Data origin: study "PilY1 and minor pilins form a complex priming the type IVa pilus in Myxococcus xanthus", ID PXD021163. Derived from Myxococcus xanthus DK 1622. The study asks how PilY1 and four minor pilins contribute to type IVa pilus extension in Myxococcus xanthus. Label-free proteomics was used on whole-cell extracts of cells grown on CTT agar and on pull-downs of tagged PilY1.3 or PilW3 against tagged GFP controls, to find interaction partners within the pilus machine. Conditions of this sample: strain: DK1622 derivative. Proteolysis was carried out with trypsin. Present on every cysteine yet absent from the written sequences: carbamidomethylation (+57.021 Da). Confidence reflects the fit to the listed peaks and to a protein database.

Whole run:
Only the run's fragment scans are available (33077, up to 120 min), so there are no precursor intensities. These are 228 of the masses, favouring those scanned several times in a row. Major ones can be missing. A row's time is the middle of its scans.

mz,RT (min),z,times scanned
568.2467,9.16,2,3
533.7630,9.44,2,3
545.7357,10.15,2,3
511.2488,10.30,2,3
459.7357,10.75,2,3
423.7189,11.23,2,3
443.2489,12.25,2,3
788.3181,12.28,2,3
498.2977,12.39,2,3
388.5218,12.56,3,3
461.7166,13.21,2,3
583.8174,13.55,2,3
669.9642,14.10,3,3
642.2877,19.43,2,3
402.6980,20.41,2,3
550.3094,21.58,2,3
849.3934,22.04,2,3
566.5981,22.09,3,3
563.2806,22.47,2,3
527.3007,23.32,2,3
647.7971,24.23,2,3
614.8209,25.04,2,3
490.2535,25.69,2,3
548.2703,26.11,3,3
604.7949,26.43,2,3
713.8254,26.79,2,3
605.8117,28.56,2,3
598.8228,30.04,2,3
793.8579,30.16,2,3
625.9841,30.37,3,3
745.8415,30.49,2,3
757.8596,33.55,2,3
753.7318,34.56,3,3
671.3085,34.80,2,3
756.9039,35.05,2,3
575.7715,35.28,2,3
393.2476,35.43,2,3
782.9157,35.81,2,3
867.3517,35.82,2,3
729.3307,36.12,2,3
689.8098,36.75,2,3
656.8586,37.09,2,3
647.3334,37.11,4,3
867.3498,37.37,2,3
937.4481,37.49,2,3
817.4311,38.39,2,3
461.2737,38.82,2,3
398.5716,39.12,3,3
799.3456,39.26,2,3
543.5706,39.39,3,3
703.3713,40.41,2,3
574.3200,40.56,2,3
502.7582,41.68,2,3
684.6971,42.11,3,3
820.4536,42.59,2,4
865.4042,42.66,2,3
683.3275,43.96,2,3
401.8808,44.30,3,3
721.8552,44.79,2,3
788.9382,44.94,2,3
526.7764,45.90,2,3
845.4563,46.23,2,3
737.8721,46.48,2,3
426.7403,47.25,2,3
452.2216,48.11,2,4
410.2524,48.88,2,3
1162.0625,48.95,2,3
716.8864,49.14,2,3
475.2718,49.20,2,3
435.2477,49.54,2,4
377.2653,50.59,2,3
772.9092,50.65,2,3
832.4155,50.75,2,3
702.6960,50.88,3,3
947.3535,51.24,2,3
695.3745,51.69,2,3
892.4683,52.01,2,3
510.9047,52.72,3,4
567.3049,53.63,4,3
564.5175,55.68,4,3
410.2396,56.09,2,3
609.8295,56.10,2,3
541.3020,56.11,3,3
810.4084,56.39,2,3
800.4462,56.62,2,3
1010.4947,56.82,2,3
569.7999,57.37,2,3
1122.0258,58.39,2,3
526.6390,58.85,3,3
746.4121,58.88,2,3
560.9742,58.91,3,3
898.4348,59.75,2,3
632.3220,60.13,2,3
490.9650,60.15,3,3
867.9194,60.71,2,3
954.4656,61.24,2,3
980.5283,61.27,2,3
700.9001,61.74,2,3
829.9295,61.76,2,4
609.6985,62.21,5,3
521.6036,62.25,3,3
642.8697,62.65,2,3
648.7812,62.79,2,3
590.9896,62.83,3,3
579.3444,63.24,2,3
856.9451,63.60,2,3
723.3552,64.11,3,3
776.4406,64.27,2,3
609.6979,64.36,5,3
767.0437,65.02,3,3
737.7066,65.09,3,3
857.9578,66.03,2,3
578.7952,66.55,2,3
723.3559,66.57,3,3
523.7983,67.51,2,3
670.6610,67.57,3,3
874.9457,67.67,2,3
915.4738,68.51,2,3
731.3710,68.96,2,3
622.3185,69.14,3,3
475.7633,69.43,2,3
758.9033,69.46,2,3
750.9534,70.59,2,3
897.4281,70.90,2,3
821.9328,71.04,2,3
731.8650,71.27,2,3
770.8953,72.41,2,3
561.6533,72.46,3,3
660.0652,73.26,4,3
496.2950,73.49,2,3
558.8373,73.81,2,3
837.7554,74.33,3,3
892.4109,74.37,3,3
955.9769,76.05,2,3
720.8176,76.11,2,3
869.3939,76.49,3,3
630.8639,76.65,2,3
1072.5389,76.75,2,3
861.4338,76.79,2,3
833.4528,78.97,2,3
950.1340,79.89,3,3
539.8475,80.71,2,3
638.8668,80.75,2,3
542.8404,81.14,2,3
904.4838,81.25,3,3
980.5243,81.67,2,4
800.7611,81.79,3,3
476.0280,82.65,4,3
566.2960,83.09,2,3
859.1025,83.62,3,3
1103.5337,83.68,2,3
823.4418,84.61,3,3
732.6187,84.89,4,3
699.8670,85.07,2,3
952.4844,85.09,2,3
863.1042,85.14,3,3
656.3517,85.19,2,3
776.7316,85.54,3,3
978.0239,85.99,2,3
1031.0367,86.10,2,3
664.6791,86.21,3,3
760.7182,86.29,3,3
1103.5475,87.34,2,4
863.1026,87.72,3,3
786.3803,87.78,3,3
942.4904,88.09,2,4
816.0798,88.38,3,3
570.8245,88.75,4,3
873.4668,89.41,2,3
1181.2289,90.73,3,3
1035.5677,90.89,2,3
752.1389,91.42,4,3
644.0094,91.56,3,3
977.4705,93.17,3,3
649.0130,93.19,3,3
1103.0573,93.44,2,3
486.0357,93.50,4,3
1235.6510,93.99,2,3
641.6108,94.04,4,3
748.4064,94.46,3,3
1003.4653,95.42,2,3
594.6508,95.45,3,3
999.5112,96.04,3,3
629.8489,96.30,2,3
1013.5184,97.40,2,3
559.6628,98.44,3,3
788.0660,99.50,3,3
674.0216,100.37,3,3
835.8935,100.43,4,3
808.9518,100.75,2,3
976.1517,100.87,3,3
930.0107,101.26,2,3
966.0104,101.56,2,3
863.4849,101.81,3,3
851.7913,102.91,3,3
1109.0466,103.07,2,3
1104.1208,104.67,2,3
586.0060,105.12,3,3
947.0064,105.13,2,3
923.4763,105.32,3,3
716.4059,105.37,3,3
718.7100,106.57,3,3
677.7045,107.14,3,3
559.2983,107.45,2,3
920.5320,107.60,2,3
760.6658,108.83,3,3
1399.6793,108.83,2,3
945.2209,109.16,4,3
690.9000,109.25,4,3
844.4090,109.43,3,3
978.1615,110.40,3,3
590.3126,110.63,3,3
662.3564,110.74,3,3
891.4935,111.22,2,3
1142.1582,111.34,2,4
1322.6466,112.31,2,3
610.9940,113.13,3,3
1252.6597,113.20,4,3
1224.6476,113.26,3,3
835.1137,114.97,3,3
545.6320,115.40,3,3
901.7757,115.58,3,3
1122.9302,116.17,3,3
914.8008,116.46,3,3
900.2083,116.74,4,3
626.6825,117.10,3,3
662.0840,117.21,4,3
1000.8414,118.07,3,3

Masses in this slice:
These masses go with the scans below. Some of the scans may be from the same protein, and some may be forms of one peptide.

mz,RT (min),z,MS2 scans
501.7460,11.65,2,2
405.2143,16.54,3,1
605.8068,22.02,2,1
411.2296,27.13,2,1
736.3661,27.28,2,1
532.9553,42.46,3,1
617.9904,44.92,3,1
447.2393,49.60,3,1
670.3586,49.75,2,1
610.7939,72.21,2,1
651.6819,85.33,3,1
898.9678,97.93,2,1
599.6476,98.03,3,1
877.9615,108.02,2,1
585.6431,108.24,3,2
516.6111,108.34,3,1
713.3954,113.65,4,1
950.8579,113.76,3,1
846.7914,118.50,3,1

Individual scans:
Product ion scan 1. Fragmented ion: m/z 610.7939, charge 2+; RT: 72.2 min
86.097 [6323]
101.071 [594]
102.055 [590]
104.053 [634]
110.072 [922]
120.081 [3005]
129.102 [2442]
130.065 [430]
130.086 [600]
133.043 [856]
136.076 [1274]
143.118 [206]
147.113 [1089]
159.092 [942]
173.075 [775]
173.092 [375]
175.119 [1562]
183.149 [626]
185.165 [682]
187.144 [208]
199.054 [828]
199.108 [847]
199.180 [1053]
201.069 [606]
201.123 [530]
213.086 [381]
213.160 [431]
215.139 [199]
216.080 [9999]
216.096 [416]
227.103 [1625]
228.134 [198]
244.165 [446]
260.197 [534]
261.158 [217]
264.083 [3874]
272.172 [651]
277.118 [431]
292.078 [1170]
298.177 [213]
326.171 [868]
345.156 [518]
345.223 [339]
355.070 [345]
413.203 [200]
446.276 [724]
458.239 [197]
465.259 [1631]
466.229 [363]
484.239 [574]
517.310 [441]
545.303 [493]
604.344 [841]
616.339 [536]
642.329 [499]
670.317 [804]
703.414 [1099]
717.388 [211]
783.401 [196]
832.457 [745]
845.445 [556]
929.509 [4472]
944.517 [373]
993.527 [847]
Peak identities: y1 (147.113) | y2 (260.197) | y3 (446.276) | y4 (517.310) | y5 (604.344) | y6 (703.414) | y7 (832.457) | y8 (929.509) | y8++ (465.259) | b2 (292.078) | y1-H2O (129.102) | y1-NH3 (130.086) | a1 (133.043) | a2 (264.083) | int PEV (326.171) | int SAW (345.156) | int PEVS (413.203) | int SAWL (458.239) | int PEVSA (484.239) | int PEVSAW (670.317) | L/I immonium (86.097) | E immonium (102.055) | M immonium (104.053) | W immonium (159.092)
Top candidate: CMPEVSAWLK [0.99]

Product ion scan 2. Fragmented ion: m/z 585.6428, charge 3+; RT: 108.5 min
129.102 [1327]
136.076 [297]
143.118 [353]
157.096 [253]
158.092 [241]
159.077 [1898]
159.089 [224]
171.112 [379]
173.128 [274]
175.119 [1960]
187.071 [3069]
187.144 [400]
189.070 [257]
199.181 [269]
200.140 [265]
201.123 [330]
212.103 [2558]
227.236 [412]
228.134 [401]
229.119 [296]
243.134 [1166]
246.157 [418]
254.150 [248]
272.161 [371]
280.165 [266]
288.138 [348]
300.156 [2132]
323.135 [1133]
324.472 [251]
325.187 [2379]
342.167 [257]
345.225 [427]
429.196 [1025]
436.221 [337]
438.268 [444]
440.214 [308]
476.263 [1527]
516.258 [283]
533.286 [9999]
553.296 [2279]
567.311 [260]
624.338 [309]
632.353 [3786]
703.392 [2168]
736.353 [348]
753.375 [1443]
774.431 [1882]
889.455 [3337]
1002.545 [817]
Peak identities: y1 (175.119) | y2 (246.157) | y3 (345.225) | y4 (476.263) | y5 (533.286) | y6 (632.353) | y7 (703.392) | y8 (774.431) | y9 (889.455) | y10 (1002.545) | b2 (187.071) | b3 (300.156) | b4 (429.196) | b7 (753.375) | y1-NH3 (158.092) | y5-NH3 (516.258) | y9-H2O++ (436.221) | b7-NH3 (736.353) | a2 (159.077) | a3 (272.161) | int VG-CO (129.102) | int AV-CO (143.118) | int VG (157.096) | int AV (171.112) | int GM (189.070) | int NL-CO (200.140) | int LD-CO (201.123) | int PN (212.103) | int NL (228.134) | int LD (229.119) | int LE (243.134) | int VGM (288.138) | int PNL (325.187) | int PNLL (438.268) | int PNLLD (553.296) | int PNLLDA (624.338)
Top candidate: DALEPNLLDAAVGMVAR [0.99]

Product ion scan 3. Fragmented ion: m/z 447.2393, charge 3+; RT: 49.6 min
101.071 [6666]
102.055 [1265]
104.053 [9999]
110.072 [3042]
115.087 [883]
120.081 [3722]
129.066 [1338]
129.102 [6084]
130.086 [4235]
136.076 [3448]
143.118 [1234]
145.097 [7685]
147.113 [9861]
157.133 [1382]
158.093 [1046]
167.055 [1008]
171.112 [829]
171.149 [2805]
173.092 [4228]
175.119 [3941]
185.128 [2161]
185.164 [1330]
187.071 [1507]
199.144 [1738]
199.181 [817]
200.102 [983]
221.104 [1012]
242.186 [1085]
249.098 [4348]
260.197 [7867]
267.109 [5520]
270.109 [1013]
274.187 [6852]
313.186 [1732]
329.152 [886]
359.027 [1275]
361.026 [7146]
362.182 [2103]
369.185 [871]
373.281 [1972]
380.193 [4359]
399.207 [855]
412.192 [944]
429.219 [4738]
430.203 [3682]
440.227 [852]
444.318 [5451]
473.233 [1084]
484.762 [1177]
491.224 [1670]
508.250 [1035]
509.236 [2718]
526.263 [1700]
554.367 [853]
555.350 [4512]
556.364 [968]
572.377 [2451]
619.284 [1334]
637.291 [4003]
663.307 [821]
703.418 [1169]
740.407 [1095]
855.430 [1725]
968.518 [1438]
Peak identities: y1 (147.113) | y2 (260.197) | y3 (373.281) | y4 (444.318) | y5 (572.377) | y6 (703.418) | b2 (267.109) | b3 (380.193) | b4 (509.236) | b5 (637.291) | y1-H2O (129.102) | y1-NH3 (130.086) | y2-H2O (242.186) | y5-NH3 (555.350) | b2-H2O (249.098) | b3-H2O (362.182) | b4-H2O (491.224) | b5-H2O (619.284) | a1 (102.055) | int AL-CO (157.133) | int AL (185.128) | int QA (200.102) | int QAL (313.186) | int HLEQ (508.250) | Q immonium (101.071) | M immonium (104.053) | H immonium (110.072)
Top candidate: EHLEQMQALLK [0.99]

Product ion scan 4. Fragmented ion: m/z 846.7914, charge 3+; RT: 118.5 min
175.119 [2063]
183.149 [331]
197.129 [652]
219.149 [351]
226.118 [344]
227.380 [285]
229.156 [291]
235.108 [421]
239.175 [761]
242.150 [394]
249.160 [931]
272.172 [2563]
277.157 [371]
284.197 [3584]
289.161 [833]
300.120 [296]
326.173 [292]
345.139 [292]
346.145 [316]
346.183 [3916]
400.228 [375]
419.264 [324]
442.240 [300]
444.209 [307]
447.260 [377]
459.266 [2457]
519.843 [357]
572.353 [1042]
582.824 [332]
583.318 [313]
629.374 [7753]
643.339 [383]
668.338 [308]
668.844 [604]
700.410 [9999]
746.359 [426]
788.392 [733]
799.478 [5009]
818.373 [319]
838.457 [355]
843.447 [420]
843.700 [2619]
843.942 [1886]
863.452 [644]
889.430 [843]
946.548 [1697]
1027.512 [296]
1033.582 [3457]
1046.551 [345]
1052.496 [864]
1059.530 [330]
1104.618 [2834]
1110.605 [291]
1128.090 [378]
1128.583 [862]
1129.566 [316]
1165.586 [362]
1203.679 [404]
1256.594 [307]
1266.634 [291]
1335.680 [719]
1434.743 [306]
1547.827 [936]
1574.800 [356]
Peak identities: y1 (175.119) | y2 (289.161) | y3 (346.183) | y4 (459.266) | y5 (572.353) | y6 (629.374) | y7 (700.410) | y8 (799.478) | y9 (946.548) | y10 (1033.582) | y11 (1104.618) | y12 (1203.679) | y15 (1547.827) | y16++ (838.457) | y20++ (1046.551) | y21++ (1128.090) | b3 (284.197) | b4 (447.260) | b8 (863.452) | b12 (1335.680) | b12++ (668.338) | b13 (1434.743) | y4-NH3 (442.240) | b15-H2O (1574.800) | b15-NH3++ (788.392) | a4 (419.264) | int SF (235.108) | int AGL (242.150) | int LY-CO (249.160) | int LY (277.157) | int TQD (345.139) | int TQDV (444.209) | y21++ M+1 (1128.583)
Top candidate: GLLYTDTVKTQDVASFVAGLLGNR [0.99]

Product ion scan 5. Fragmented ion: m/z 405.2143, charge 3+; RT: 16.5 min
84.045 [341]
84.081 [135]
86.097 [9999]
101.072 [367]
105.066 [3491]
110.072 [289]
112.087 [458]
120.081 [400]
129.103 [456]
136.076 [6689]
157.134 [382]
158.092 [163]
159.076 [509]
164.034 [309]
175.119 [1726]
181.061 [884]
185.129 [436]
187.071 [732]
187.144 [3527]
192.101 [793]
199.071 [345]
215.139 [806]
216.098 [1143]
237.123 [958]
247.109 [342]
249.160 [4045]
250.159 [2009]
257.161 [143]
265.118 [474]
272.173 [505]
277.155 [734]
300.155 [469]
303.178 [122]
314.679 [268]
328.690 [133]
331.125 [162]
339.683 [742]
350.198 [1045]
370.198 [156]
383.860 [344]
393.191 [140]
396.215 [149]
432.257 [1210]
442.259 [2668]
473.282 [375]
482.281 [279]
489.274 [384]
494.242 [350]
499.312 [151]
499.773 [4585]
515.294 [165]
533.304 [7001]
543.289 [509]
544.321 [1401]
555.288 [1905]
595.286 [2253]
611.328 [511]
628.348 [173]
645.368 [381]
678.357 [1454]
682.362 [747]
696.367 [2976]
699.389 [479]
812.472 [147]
Peak identities: y1 (175.119) | y2 (272.173) | y4 (499.312) | y4++ (250.159) | y5 (628.348) | y5++ (314.679) | y6 (699.389) | y6++ (350.198) | y7 (812.472) | y8++ (442.259) | y9++ (499.773) | b2 (216.098) | b3 (331.125) | y1-NH3 (158.092) | y4-NH3 (482.281) | y5-NH3 (611.328) | y6-NH3 (682.362) | y10-NH3++ (555.288) | b2-NH3 (199.071) | int DAL (300.155) | E-H2O immonium (84.045) | L/I immonium (86.097) | Q immonium (101.072) | R-NH3 immonium (112.087)
Top candidate: SQDALAEARPR [0.99]
Apparently also in the isolation window: YTAGLGAR/2 at m/z 404.72, with b2 (265.118) | y3 (303.178) | y5 (473.282) | y6 (544.321) | y7 (645.368)

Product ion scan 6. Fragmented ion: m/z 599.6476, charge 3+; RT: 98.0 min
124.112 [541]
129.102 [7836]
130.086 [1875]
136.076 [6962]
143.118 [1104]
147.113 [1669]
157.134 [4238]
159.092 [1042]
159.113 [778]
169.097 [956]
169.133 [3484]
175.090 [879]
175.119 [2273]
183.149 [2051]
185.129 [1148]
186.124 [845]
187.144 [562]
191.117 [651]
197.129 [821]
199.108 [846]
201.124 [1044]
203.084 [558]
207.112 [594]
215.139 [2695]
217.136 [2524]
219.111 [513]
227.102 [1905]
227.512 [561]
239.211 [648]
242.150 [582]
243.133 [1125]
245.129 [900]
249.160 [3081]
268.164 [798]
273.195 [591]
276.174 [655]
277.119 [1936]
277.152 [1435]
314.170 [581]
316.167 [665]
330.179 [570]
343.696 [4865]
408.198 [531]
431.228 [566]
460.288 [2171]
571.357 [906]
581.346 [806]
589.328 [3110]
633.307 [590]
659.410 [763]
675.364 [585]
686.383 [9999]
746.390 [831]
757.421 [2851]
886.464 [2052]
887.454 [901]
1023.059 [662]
Peak identities: y1 (175.119) | y4 (460.288) | y5 (589.328) | y6 (686.383) | y6++ (343.696) | y7 (757.421) | y8 (886.464) | b2 (277.152) | b3 (408.198) | y3-NH3 (330.179) | b7-H2O (746.390) | a2 (249.160) | int AL-CO (157.134) | int AP (169.097) | int MA-CO (175.090) | int AL (185.129) | int LT-CO (187.144) | int AF-CO (191.117) | int LT-H2O (197.129) | int PE-CO (199.108) | int MA (203.084) | int LT (215.139) | int LM-CO (217.136) | int AF (219.111) | int PE (227.102) | int EL (243.133) | int LM (245.129) | int FE (277.119) | int LMA (316.167) | Y immonium (136.076)
Top candidate: YLMALTAFEAPELTAR [0.99]

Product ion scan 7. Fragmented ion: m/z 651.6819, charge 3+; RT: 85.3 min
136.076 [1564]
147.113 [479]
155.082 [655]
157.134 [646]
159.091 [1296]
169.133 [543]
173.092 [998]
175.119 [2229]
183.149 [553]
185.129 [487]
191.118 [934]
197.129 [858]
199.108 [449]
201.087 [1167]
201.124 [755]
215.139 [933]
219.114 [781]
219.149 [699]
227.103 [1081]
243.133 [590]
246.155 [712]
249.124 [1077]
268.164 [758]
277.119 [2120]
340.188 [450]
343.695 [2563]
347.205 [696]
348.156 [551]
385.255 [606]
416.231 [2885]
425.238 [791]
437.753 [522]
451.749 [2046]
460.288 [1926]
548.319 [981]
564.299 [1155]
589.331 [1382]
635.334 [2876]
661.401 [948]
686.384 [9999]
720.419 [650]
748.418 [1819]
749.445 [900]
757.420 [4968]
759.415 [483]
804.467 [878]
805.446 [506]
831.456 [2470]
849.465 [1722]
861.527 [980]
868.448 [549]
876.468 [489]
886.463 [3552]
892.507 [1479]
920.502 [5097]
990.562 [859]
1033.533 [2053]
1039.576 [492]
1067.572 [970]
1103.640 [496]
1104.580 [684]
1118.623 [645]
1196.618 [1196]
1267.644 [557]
Relative to scan 6, the neutral mass is about 156.10 Da heavier. Shared peaks include scan 6's y1, y4, y5, y6, y6++, y7 and y8. Shifted by that mass: scan 6's b3 to 564.299 (b4 here).
Peak identities: y1 (175.119) | y2 (246.155) | y3 (347.205) | y4 (460.288) | y5 (589.331) | y6 (686.384) | y6++ (343.695) | y7 (757.420) | y8 (886.463) | y9 (1033.533) | y10 (1104.580) | b4 (564.299) | b5 (635.334) | b6 (748.418) | b7 (849.465) | b7++ (425.238) | b8 (920.502) | b9 (1067.572) | b10 (1196.618) | b11 (1267.644) | y8-H2O (868.448) | b3-NH3 (416.231) | b7-H2O (831.456) | b8-H2O++ (451.749) | a6 (720.419) | a8 (892.507) | a9 (1039.576) | int TA-H2O (155.082) | int AL-CO (157.134) | int TA (173.092) | int AL (185.129) | int AF-CO (191.118) | int LT-H2O (197.129) | int PE-CO (199.108) | int EA (201.087) | int LT (215.139) | int AF (219.114) | int PE (227.103) | int EL (243.133) | int FE-CO (249.124) | int FE (277.119) | int PEL (340.188) | int AFE (348.156) | Y immonium (136.076)
Top candidate: RYLMALTAFEAPELTAR [0.99]

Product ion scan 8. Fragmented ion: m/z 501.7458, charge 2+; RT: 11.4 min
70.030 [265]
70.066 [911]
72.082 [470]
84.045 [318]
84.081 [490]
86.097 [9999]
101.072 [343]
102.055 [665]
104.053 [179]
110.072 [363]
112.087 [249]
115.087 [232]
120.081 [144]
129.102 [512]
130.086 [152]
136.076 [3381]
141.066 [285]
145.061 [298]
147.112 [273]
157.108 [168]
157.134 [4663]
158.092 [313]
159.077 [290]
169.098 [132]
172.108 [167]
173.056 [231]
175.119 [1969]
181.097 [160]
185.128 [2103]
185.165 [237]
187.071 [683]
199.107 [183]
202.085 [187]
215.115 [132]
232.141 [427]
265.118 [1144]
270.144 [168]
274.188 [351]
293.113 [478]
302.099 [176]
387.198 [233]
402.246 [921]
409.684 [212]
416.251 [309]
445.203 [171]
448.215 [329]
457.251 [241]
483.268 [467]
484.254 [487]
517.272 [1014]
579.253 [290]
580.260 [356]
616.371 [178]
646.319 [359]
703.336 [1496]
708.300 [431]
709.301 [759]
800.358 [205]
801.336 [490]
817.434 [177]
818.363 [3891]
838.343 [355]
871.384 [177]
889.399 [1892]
Peak identities: y1 (175.119) | y2 (274.188) | y3 (402.246) | y4 (517.272) | y5 (646.319) | y6 (703.336) | y7 (818.363) | y7++ (409.684) | y8 (889.399) | y8++ (445.203) | b2 (185.128) | y1-H2O (157.108) | y1-NH3 (158.092) | y7-H2O (800.358) | y7-NH3 (801.336) | y8-H2O (871.384) | a2 (157.134) | int DG-CO (145.061) | int AD-CO (159.077) | int DG (173.056) | int AD (187.071) | int DGE (302.099) | V immonium (72.082) | E-H2O immonium (84.045) | L/I immonium (86.097) | Q immonium (101.072) | E immonium (102.055) | R-NH3 immonium (112.087)
Top candidate: LADGEDQVR [0.99]

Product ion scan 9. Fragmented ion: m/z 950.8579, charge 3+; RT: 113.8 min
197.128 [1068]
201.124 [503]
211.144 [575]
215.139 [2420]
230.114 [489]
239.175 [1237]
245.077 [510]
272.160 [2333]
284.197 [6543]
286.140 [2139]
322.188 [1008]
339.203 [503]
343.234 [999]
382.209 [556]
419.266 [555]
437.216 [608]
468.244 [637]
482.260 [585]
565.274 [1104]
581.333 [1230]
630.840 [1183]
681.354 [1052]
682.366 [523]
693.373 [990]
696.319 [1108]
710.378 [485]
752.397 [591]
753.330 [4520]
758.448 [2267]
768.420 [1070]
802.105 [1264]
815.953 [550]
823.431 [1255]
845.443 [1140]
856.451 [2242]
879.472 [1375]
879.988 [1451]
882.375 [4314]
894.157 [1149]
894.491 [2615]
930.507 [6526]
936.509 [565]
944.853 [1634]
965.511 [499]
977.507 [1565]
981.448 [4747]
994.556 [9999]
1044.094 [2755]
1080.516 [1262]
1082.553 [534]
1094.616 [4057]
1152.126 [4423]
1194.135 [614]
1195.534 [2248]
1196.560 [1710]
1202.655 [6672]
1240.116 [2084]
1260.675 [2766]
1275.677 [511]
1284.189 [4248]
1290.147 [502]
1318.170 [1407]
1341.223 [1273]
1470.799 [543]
Relative to scan 4, this peptide measures about 312.20 Da heavier. Shared peaks include that scan's b3. Shifted by that mass, divided by the ion's charge: that scan's y16++ to 994.556 (y19++ here), y20++ to 1202.655 (y23++ here), y21++ to 1284.189 (y24++ here).
Peak identities: y15++ (758.448) | y16++ (815.953) | y17++ (879.988) | y18++ (930.507) | y19++ (994.556) | y20++ (1044.094) | y21++ (1094.616) | y22++ (1152.126) | y23++ (1202.655) | y24++ (1284.189) | y25+++ (894.157) | b3 (284.197) | b24++ (1260.675) | y23-NH3++ (1194.135) | y24-NH3++ (1275.677) | b8-H2O (845.443) | prec-H2O+++ (944.853) | int TV (201.124) | int TQ (230.114) | int DVA (286.140) | y25+++ M+1 (894.491)
Top candidate: GLLYTDTVKTQDVASFVAGLLGNRVGR [0.90]
Apparently also in the isolation window: TLGVSLDETTRPADVEDILAAFATGTGK/3 at m/z 950.16, with b2 (215.139) | b3 (272.160) | y7 (681.354) | y8 (752.397) | y9 (823.431)

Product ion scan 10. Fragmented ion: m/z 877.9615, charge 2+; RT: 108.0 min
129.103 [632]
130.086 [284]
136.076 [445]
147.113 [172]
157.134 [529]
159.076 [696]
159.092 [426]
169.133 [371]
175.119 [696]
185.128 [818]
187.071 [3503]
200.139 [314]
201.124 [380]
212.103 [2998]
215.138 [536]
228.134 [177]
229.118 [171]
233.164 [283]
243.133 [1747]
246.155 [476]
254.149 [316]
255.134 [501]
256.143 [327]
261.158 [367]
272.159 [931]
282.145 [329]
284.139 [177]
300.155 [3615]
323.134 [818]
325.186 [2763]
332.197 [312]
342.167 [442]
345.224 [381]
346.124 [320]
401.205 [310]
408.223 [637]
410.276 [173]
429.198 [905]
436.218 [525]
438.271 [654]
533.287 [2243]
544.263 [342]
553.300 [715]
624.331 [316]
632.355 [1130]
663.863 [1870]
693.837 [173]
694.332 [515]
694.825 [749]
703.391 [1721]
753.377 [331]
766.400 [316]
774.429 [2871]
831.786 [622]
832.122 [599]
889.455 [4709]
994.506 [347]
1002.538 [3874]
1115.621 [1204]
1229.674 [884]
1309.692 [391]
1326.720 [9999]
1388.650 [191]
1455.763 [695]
Same neutral mass as scan 2, in a different charge state and at about the same time. Recurring here: scan 2's y2, y3, y5, y6, y7, y8, y9 and y10.
Peak identities: y1 (175.119) | y2 (246.155) | y3 (345.224) | y5 (533.287) | y6 (632.355) | y7 (703.391) | y8 (774.429) | y9 (889.455) | y10 (1002.538) | y11 (1115.621) | y12 (1229.674) | y13 (1326.720) | y13++ (663.863) | y14 (1455.763) | b2 (187.071) | b3 (300.155) | b4 (429.198) | b7 (753.377) | y13-NH3 (1309.692) | b3-H2O (282.145) | a2 (159.076) | a3 (272.159) | a4 (401.205) | int AL-CO (157.134) | int AL (185.128) | int NL-CO (200.139) | int LD-CO (201.124) | int PN (212.103) | int LE-CO (215.138) | int NL (228.134) | int LD (229.118) | int LE (243.133) | int PNL (325.186) | int PNLL (438.271) | int PNLLD (553.300) | int PNLLDA (624.331)
Top candidate: DALEPNLLDAAVGMVAR [0.99]

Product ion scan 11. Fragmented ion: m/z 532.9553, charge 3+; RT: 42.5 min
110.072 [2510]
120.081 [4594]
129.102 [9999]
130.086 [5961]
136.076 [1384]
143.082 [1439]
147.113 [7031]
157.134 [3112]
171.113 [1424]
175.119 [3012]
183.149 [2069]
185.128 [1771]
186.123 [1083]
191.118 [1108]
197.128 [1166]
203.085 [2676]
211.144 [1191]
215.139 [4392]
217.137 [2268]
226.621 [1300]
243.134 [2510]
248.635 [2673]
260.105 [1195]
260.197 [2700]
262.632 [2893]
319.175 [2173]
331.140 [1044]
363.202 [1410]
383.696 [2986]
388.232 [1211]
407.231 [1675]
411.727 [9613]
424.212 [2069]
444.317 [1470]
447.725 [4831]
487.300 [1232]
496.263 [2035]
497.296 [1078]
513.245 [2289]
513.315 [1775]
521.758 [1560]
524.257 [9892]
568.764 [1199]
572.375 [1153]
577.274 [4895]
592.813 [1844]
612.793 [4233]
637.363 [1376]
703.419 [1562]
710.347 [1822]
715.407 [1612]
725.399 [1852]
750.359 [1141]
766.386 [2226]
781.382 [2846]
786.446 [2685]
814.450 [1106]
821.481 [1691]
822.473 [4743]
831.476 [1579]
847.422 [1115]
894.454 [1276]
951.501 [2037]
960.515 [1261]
Relative to scan 3, this peptide measures about 257.15 Da heavier. The peaks in common include that scan's y1, y2, y4, y5 and y6. Moved by the same mass: scan 3's b2 to 524.257 (b4 here), b4 to 766.386 (b6 here).
Peak identities: y1 (147.113) | y2 (260.197) | y4 (444.317) | y5 (572.375) | y6 (703.419) | y7 (831.476) | y8 (960.515) | b4 (524.257) | b4++ (262.632) | b5++ (319.175) | b6 (766.386) | b6++ (383.696) | b7++ (447.725) | b8++ (513.245) | b9++ (577.274) | b10++ (612.793) | y1-H2O (129.102) | y1-NH3 (130.086) | y7-NH3 (814.450) | b9-NH3++ (568.764) | a4 (496.263) | H immonium (110.072)
Top candidate: TREHLEQMQALLK [0.99]

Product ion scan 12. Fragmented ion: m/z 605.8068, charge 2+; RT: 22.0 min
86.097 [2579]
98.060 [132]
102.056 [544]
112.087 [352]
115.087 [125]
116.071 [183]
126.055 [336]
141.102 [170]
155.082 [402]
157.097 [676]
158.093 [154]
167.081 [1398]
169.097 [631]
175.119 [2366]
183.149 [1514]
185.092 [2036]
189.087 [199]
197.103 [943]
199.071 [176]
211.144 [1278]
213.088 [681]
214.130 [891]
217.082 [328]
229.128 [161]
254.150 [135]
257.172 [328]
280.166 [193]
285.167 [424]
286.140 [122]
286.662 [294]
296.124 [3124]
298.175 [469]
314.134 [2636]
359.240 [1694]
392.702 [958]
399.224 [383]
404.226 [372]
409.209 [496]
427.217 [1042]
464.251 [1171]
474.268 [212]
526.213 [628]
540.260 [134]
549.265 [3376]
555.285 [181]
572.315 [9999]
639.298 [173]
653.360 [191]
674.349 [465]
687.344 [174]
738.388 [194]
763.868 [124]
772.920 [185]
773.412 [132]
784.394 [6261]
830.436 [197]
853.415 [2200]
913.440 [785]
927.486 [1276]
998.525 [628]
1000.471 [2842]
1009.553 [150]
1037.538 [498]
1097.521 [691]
Peak identities: y1 (175.119) | y3 (404.226) | y5 (572.315) | y5++ (286.662) | y6 (687.344) | y7 (784.394) | y7++ (392.702) | y8 (913.440) | y9 (1000.471) | y10 (1097.521) | y10++ (549.265) | b2 (211.144) | b3 (298.175) | b4 (427.217) | b6 (639.298) | y1-NH3 (158.093) | y5-NH3 (555.285) | y10-H2O++ (540.260) | b3-H2O (280.166) | b4-H2O (409.209) | a2 (183.149) | a4 (399.224) | int PA-CO (141.102) | int PS-CO (157.097) | int PS-H2O (167.081) | int PA (169.097) | int PS (185.092) | int SE-CO (189.087) | int SE-H2O (199.071) | int PD (213.088) | int SE (217.082) | int PSE-H2O (296.124) | int PSE (314.134) | int PSEPD (526.213) | L/I immonium (86.097) | E immonium (102.056) | R-NH3 immonium (112.087)
Top candidate: IPSEPDPATQR [0.99]
Apparently also in the isolation window: GRAPGVAEDIAR/2 at m/z 606.33, with b2 (214.130) | b3 (285.167) | y3 (359.240) | y4 (474.268) | y6 (674.349) | b8 (738.388) | y7 (773.412) | y8 (830.436) | b9 (853.415) | y9 (927.486) | y10 (998.525) | b11 (1037.538)

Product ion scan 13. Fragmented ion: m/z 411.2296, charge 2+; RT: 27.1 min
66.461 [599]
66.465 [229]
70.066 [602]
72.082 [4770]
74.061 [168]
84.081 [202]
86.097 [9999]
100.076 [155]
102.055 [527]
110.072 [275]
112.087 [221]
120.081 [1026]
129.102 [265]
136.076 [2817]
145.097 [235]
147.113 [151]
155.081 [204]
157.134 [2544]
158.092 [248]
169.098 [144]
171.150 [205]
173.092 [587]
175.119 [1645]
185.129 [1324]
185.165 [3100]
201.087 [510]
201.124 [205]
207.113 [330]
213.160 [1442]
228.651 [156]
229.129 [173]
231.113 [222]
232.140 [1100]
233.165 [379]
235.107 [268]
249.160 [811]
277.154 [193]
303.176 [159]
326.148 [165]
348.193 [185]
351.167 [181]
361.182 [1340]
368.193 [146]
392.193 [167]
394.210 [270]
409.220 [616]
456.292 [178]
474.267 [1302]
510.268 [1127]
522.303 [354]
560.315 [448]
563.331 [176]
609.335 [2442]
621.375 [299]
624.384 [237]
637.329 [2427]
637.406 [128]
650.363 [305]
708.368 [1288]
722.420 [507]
Peak identities: y1 (175.119) | y2 (232.140) | y3 (361.182) | y4 (474.267) | y5 (637.329) | y6 (708.368) | b2 (185.129) | b3 (348.193) | y1-NH3 (158.092) | a2 (157.134) | int AY-CO (207.113) | int AY (235.107) | int YI-CO (249.160) | int YI (277.154) | L/I immonium (86.097) | E immonium (102.055) | R-NH3 immonium (112.087) | Y immonium (136.076)
Top candidate: LAYIEGR [0.99]
Apparently also in the isolation window: VLVTYAR/2 at m/z 411.25, with b2 (213.160) | y3 (409.220) | y4 (510.268) | y5 (609.335) | y6 (722.420)

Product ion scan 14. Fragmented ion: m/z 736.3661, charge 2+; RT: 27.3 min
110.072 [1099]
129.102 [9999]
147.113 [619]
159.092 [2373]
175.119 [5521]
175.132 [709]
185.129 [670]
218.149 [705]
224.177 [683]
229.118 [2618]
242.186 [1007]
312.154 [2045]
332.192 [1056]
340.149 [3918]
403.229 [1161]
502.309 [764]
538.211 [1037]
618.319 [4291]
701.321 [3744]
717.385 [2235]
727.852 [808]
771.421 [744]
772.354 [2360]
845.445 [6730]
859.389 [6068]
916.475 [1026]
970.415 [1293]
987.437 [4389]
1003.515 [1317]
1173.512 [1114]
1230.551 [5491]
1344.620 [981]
Peak identities: y1 (175.119) | y6 (701.321) | y7 (772.354) | y8 (859.389) | y9 (987.437) | y10 (1173.512) | y11 (1230.551) | b2 (242.186) | b7 (771.421) | y9-NH3 (970.415) | b2-H2O (224.177) | prec-NH3++ (727.852) | W immonium (159.092)
Top candidate: KLGWQSAPNEADR [0.99]

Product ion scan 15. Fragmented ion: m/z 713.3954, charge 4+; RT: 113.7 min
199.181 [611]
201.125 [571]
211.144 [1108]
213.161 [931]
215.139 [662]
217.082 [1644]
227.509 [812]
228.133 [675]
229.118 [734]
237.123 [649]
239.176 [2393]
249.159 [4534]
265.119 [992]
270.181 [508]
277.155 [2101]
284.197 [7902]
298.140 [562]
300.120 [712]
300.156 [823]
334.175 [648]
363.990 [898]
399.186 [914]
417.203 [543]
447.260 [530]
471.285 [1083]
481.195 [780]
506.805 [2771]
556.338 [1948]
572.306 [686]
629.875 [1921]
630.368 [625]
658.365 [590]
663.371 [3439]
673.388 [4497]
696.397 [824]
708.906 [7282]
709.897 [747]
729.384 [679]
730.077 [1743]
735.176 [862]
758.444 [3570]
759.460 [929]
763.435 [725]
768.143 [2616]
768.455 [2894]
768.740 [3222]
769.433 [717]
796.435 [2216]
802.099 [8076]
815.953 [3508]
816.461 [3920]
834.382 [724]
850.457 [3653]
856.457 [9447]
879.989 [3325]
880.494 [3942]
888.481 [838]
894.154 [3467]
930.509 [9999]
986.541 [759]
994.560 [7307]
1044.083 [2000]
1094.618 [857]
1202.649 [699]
The same neutral mass as scan 9, at another charge and at about the same time. Shared peaks include scan 9's y16++, y17++, y18++, y19++, y20++, y21++, y23++ and y25+++.
Peak identities: y5+++ (201.125) | y6 (658.365) | y9++ (471.285) | y10++ (506.805) | y11++ (556.338) | y12++ (629.875) | y13++ (673.388) | y14++ (708.906) | y15++ (758.444) | y16++ (815.953) | y17++ (879.989) | y18++ (930.509) | y19++ (994.560) | y19+++ (663.371) | y20++ (1044.083) | y20+++ (696.397) | y21++ (1094.618) | y21+++ (730.077) | y23++ (1202.649) | y23+++ (802.099) | y24+++ (856.457) | y25+++ (894.154) | b3 (284.197) | b4 (447.260) | int TD (217.082) | int VAG (228.133) | int YT-CO (237.123) | int LY-CO (249.159) | int YT (265.119) | int LY (277.155) | int SFV (334.175) | int YTDT (481.195) | y16++ M+1 (816.461) | y17++ M+1 (880.494)
Top candidate: GLLYTDTVKTQDVASFVAGLLGNRVGR [0.99]

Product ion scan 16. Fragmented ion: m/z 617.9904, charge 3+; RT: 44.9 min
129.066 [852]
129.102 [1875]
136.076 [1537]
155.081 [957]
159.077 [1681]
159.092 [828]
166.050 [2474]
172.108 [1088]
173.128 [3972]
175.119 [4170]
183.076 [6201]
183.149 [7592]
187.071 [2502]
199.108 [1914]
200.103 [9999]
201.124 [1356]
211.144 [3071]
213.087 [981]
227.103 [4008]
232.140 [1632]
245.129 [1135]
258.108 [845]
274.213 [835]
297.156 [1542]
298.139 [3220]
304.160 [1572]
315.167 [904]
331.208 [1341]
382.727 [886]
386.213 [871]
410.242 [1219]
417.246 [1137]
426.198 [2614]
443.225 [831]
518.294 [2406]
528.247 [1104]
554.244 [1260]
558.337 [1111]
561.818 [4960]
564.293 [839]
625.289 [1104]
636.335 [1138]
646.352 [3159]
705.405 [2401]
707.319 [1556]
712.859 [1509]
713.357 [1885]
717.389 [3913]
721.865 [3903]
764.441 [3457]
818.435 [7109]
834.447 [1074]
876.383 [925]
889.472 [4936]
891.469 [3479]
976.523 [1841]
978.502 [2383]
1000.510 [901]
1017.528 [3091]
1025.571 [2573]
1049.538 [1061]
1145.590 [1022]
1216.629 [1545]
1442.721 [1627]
Peak identities: y1 (175.119) | y2 (304.160) | y3 (417.246) | y4 (518.294) | y5 (646.352) | y6 (717.389) | y7 (818.435) | y8 (889.472) | y9 (1017.528) | y10 (1145.590) | y11 (1216.629) | y13 (1442.721) | y13++ (721.865) | b2 (200.103) | b3 (297.156) | b4 (410.242) | b6 (636.335) | y5-NH3++ (315.167) | y9-NH3 (1000.510) | y10-H2O++ (564.293) | y13-H2O++ (712.859) | y13-NH3++ (713.357) | b2-NH3 (183.076) | a2 (172.108) | int PI-CO (183.149) | int PE-CO (199.108) | int PI (211.144) | int PE (227.103) | int PEA (298.139) | int PEAQ (426.198) | int PEAQQA (625.289)
Top candidate: AQPIPEAQQATAQTLER [0.99]

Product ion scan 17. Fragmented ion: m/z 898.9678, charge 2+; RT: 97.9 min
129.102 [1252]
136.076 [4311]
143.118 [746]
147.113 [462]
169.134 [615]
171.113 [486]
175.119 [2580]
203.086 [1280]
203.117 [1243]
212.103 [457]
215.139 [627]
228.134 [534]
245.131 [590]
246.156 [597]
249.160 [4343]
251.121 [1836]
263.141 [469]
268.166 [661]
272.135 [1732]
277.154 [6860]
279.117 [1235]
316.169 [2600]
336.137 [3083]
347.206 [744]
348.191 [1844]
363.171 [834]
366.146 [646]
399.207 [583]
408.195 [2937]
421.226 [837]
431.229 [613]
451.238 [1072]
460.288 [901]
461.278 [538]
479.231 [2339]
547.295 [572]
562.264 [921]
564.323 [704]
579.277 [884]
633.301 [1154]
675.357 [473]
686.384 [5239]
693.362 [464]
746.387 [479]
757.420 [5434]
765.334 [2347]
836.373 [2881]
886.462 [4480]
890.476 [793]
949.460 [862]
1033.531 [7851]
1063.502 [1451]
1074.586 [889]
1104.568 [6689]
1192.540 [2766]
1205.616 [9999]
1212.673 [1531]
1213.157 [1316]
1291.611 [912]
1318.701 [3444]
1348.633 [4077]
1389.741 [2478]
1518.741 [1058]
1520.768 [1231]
The same neutral mass as scan 6, in a different charge state and at about the same time. The peaks in common include scan 6's b2, b3, y1, y4, y6, y7 and y8.
Peak identities: y1 (175.119) | y2 (246.156) | y3 (347.206) | y4 (460.288) | y6 (686.384) | y7 (757.420) | y8 (886.462) | y9 (1033.531) | y10 (1104.568) | y11 (1205.616) | y12 (1318.701) | y13 (1389.741) | y14 (1520.768) | b2 (277.154) | b3 (408.195) | b4 (479.231) | b6 (693.362) | b6-H2O (675.357) | b7-H2O (746.387) | a2 (249.160) | a4 (451.238) | int MA (203.086) | int LT (215.139) | int LM (245.131) | int LMA (316.169) | Y immonium (136.076)
Top candidate: YLMALTAFEAPELTAR [0.99]
Apparently also in the isolation window: FMGIGVENLAGEMLCR/2 at m/z 898.93, with b2 (279.117) | b3 (336.137) | y4 (579.277) | y6 (765.334) | y7 (836.373) | y8 (949.460) | y9 (1063.502) | y10 (1192.540) | y11 (1291.611) | y12 (1348.633) | y14 (1518.741)

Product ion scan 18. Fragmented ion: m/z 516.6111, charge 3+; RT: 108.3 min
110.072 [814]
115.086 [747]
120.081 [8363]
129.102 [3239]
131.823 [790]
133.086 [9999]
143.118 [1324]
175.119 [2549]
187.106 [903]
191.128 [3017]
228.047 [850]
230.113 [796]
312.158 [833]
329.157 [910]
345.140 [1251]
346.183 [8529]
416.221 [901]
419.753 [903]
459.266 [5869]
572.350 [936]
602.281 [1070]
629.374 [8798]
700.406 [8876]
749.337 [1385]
Against scan 4, this peptide measures about 990.54 Da lighter. The peaks in common include scan 4's y1, y3, y4, y5, y6 and y7. Moved by the same mass: that scan's b12 to 345.140 (b3 here).
Peak identities: y1 (175.119) | y3 (346.183) | y4 (459.266) | y5 (572.350) | y6 (629.374) | y7 (700.406) | b2 (230.113) | b3 (345.140) | b6 (602.281) | b7 (749.337) | y3-NH3 (329.157) | F immonium (120.081)
Top candidate: TQDVASFVAGLLGNR [0.99]

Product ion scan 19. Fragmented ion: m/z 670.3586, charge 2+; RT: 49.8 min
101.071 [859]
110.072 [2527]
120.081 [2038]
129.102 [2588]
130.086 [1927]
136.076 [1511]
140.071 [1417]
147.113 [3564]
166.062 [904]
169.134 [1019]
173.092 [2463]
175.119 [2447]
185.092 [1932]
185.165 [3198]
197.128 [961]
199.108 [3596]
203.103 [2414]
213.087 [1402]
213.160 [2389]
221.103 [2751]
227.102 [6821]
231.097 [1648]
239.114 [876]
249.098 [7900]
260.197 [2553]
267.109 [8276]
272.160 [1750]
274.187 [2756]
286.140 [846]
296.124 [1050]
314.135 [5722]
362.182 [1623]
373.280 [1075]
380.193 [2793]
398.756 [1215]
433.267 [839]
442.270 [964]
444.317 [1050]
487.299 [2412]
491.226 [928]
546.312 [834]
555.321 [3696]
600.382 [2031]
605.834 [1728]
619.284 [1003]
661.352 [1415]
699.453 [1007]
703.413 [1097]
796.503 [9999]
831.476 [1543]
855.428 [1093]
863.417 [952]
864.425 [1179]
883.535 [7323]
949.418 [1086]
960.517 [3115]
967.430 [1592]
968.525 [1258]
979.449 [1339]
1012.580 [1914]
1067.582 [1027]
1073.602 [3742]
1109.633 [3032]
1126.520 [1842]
Same neutral mass as scan 3, in a different charge state and at about the same time. The peaks in common include that scan's b2, b3, y1, y2, y3, y4 and y6.
Peak identities: y1 (147.113) | y2 (260.197) | y3 (373.280) | y4 (444.317) | y6 (703.413) | y7 (831.476) | y8 (960.517) | y9 (1073.602) | y10++ (605.834) | b2 (267.109) | b3 (380.193) | b8 (967.430) | y1-H2O (129.102) | y1-NH3 (130.086) | b2-H2O (249.098) | b3-H2O (362.182) | b4-H2O (491.226) | b5-H2O (619.284) | b8-H2O (949.418) | a2 (239.114) | prec-H2O++ (661.352) | Q immonium (101.071) | H immonium (110.072)
Top candidate: EHLEQMQALLK [0.99]

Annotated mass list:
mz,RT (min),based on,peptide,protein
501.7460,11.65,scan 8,LADGEDQVR,Aminopeptidase (Q1CXD4)
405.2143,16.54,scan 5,SQDALAEARPR,Aminopeptidase (Q1CXD4)
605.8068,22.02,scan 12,IPSEPDPATQR,Aminopeptidase (Q1CXD4)
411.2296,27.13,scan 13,LAYIEGR,Aminopeptidase (Q1CXD4)
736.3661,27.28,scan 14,KLGWQSAPNEADR,Aminopeptidase (Q1CXD4)
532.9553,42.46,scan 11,TREHLEQMQALLK,Aminopeptidase (Q1CXD4)
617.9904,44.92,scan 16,AQPIPEAQQATAQTLER,Aminopeptidase (Q1CXD4)
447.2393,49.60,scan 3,EHLEQMQALLK,Aminopeptidase (Q1CXD4)
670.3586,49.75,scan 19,EHLEQMQALLK,Aminopeptidase (Q1CXD4)
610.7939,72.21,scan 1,CMPEVSAWLK,Aminopeptidase (Q1CXD4)
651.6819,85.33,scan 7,RYLMALTAFEAPELTAR,Aminopeptidase (Q1CXD4)
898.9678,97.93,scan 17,YLMALTAFEAPELTAR,Aminopeptidase (Q1CXD4)
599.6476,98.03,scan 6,YLMALTAFEAPELTAR,Aminopeptidase (Q1CXD4)
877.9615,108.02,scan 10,DALEPNLLDAAVGMVAR,Aminopeptidase (Q1CXD4)
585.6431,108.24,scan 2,DALEPNLLDAAVGMVAR,Aminopeptidase (Q1CXD4)
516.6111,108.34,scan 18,TQDVASFVAGLLGNR,Aminopeptidase (Q1CXD4)
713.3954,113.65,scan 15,GLLYTDTVKTQDVASFVAGLLGNRVGR,Aminopeptidase (Q1CXD4)
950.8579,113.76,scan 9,GLLYTDTVKTQDVASFVAGLLGNRVGR,Aminopeptidase (Q1CXD4)
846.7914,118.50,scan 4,GLLYTDTVKTQDVASFVAGLLGNR,Aminopeptidase (Q1CXD4)

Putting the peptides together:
- Scans 1, 2, 3, 4, 5, 6, 7, 8, 9, 10, 11, 12, 13, 14, 15, 16, 17, 18 and 19: 15 peptides of Aminopeptidase (MXAN_6822, Q1CXD4). These scans cover residues 595-610, 625-637, 655-665, 675-691, 705-732, 735-761, 798-827 and 838-847 of its 850 residues.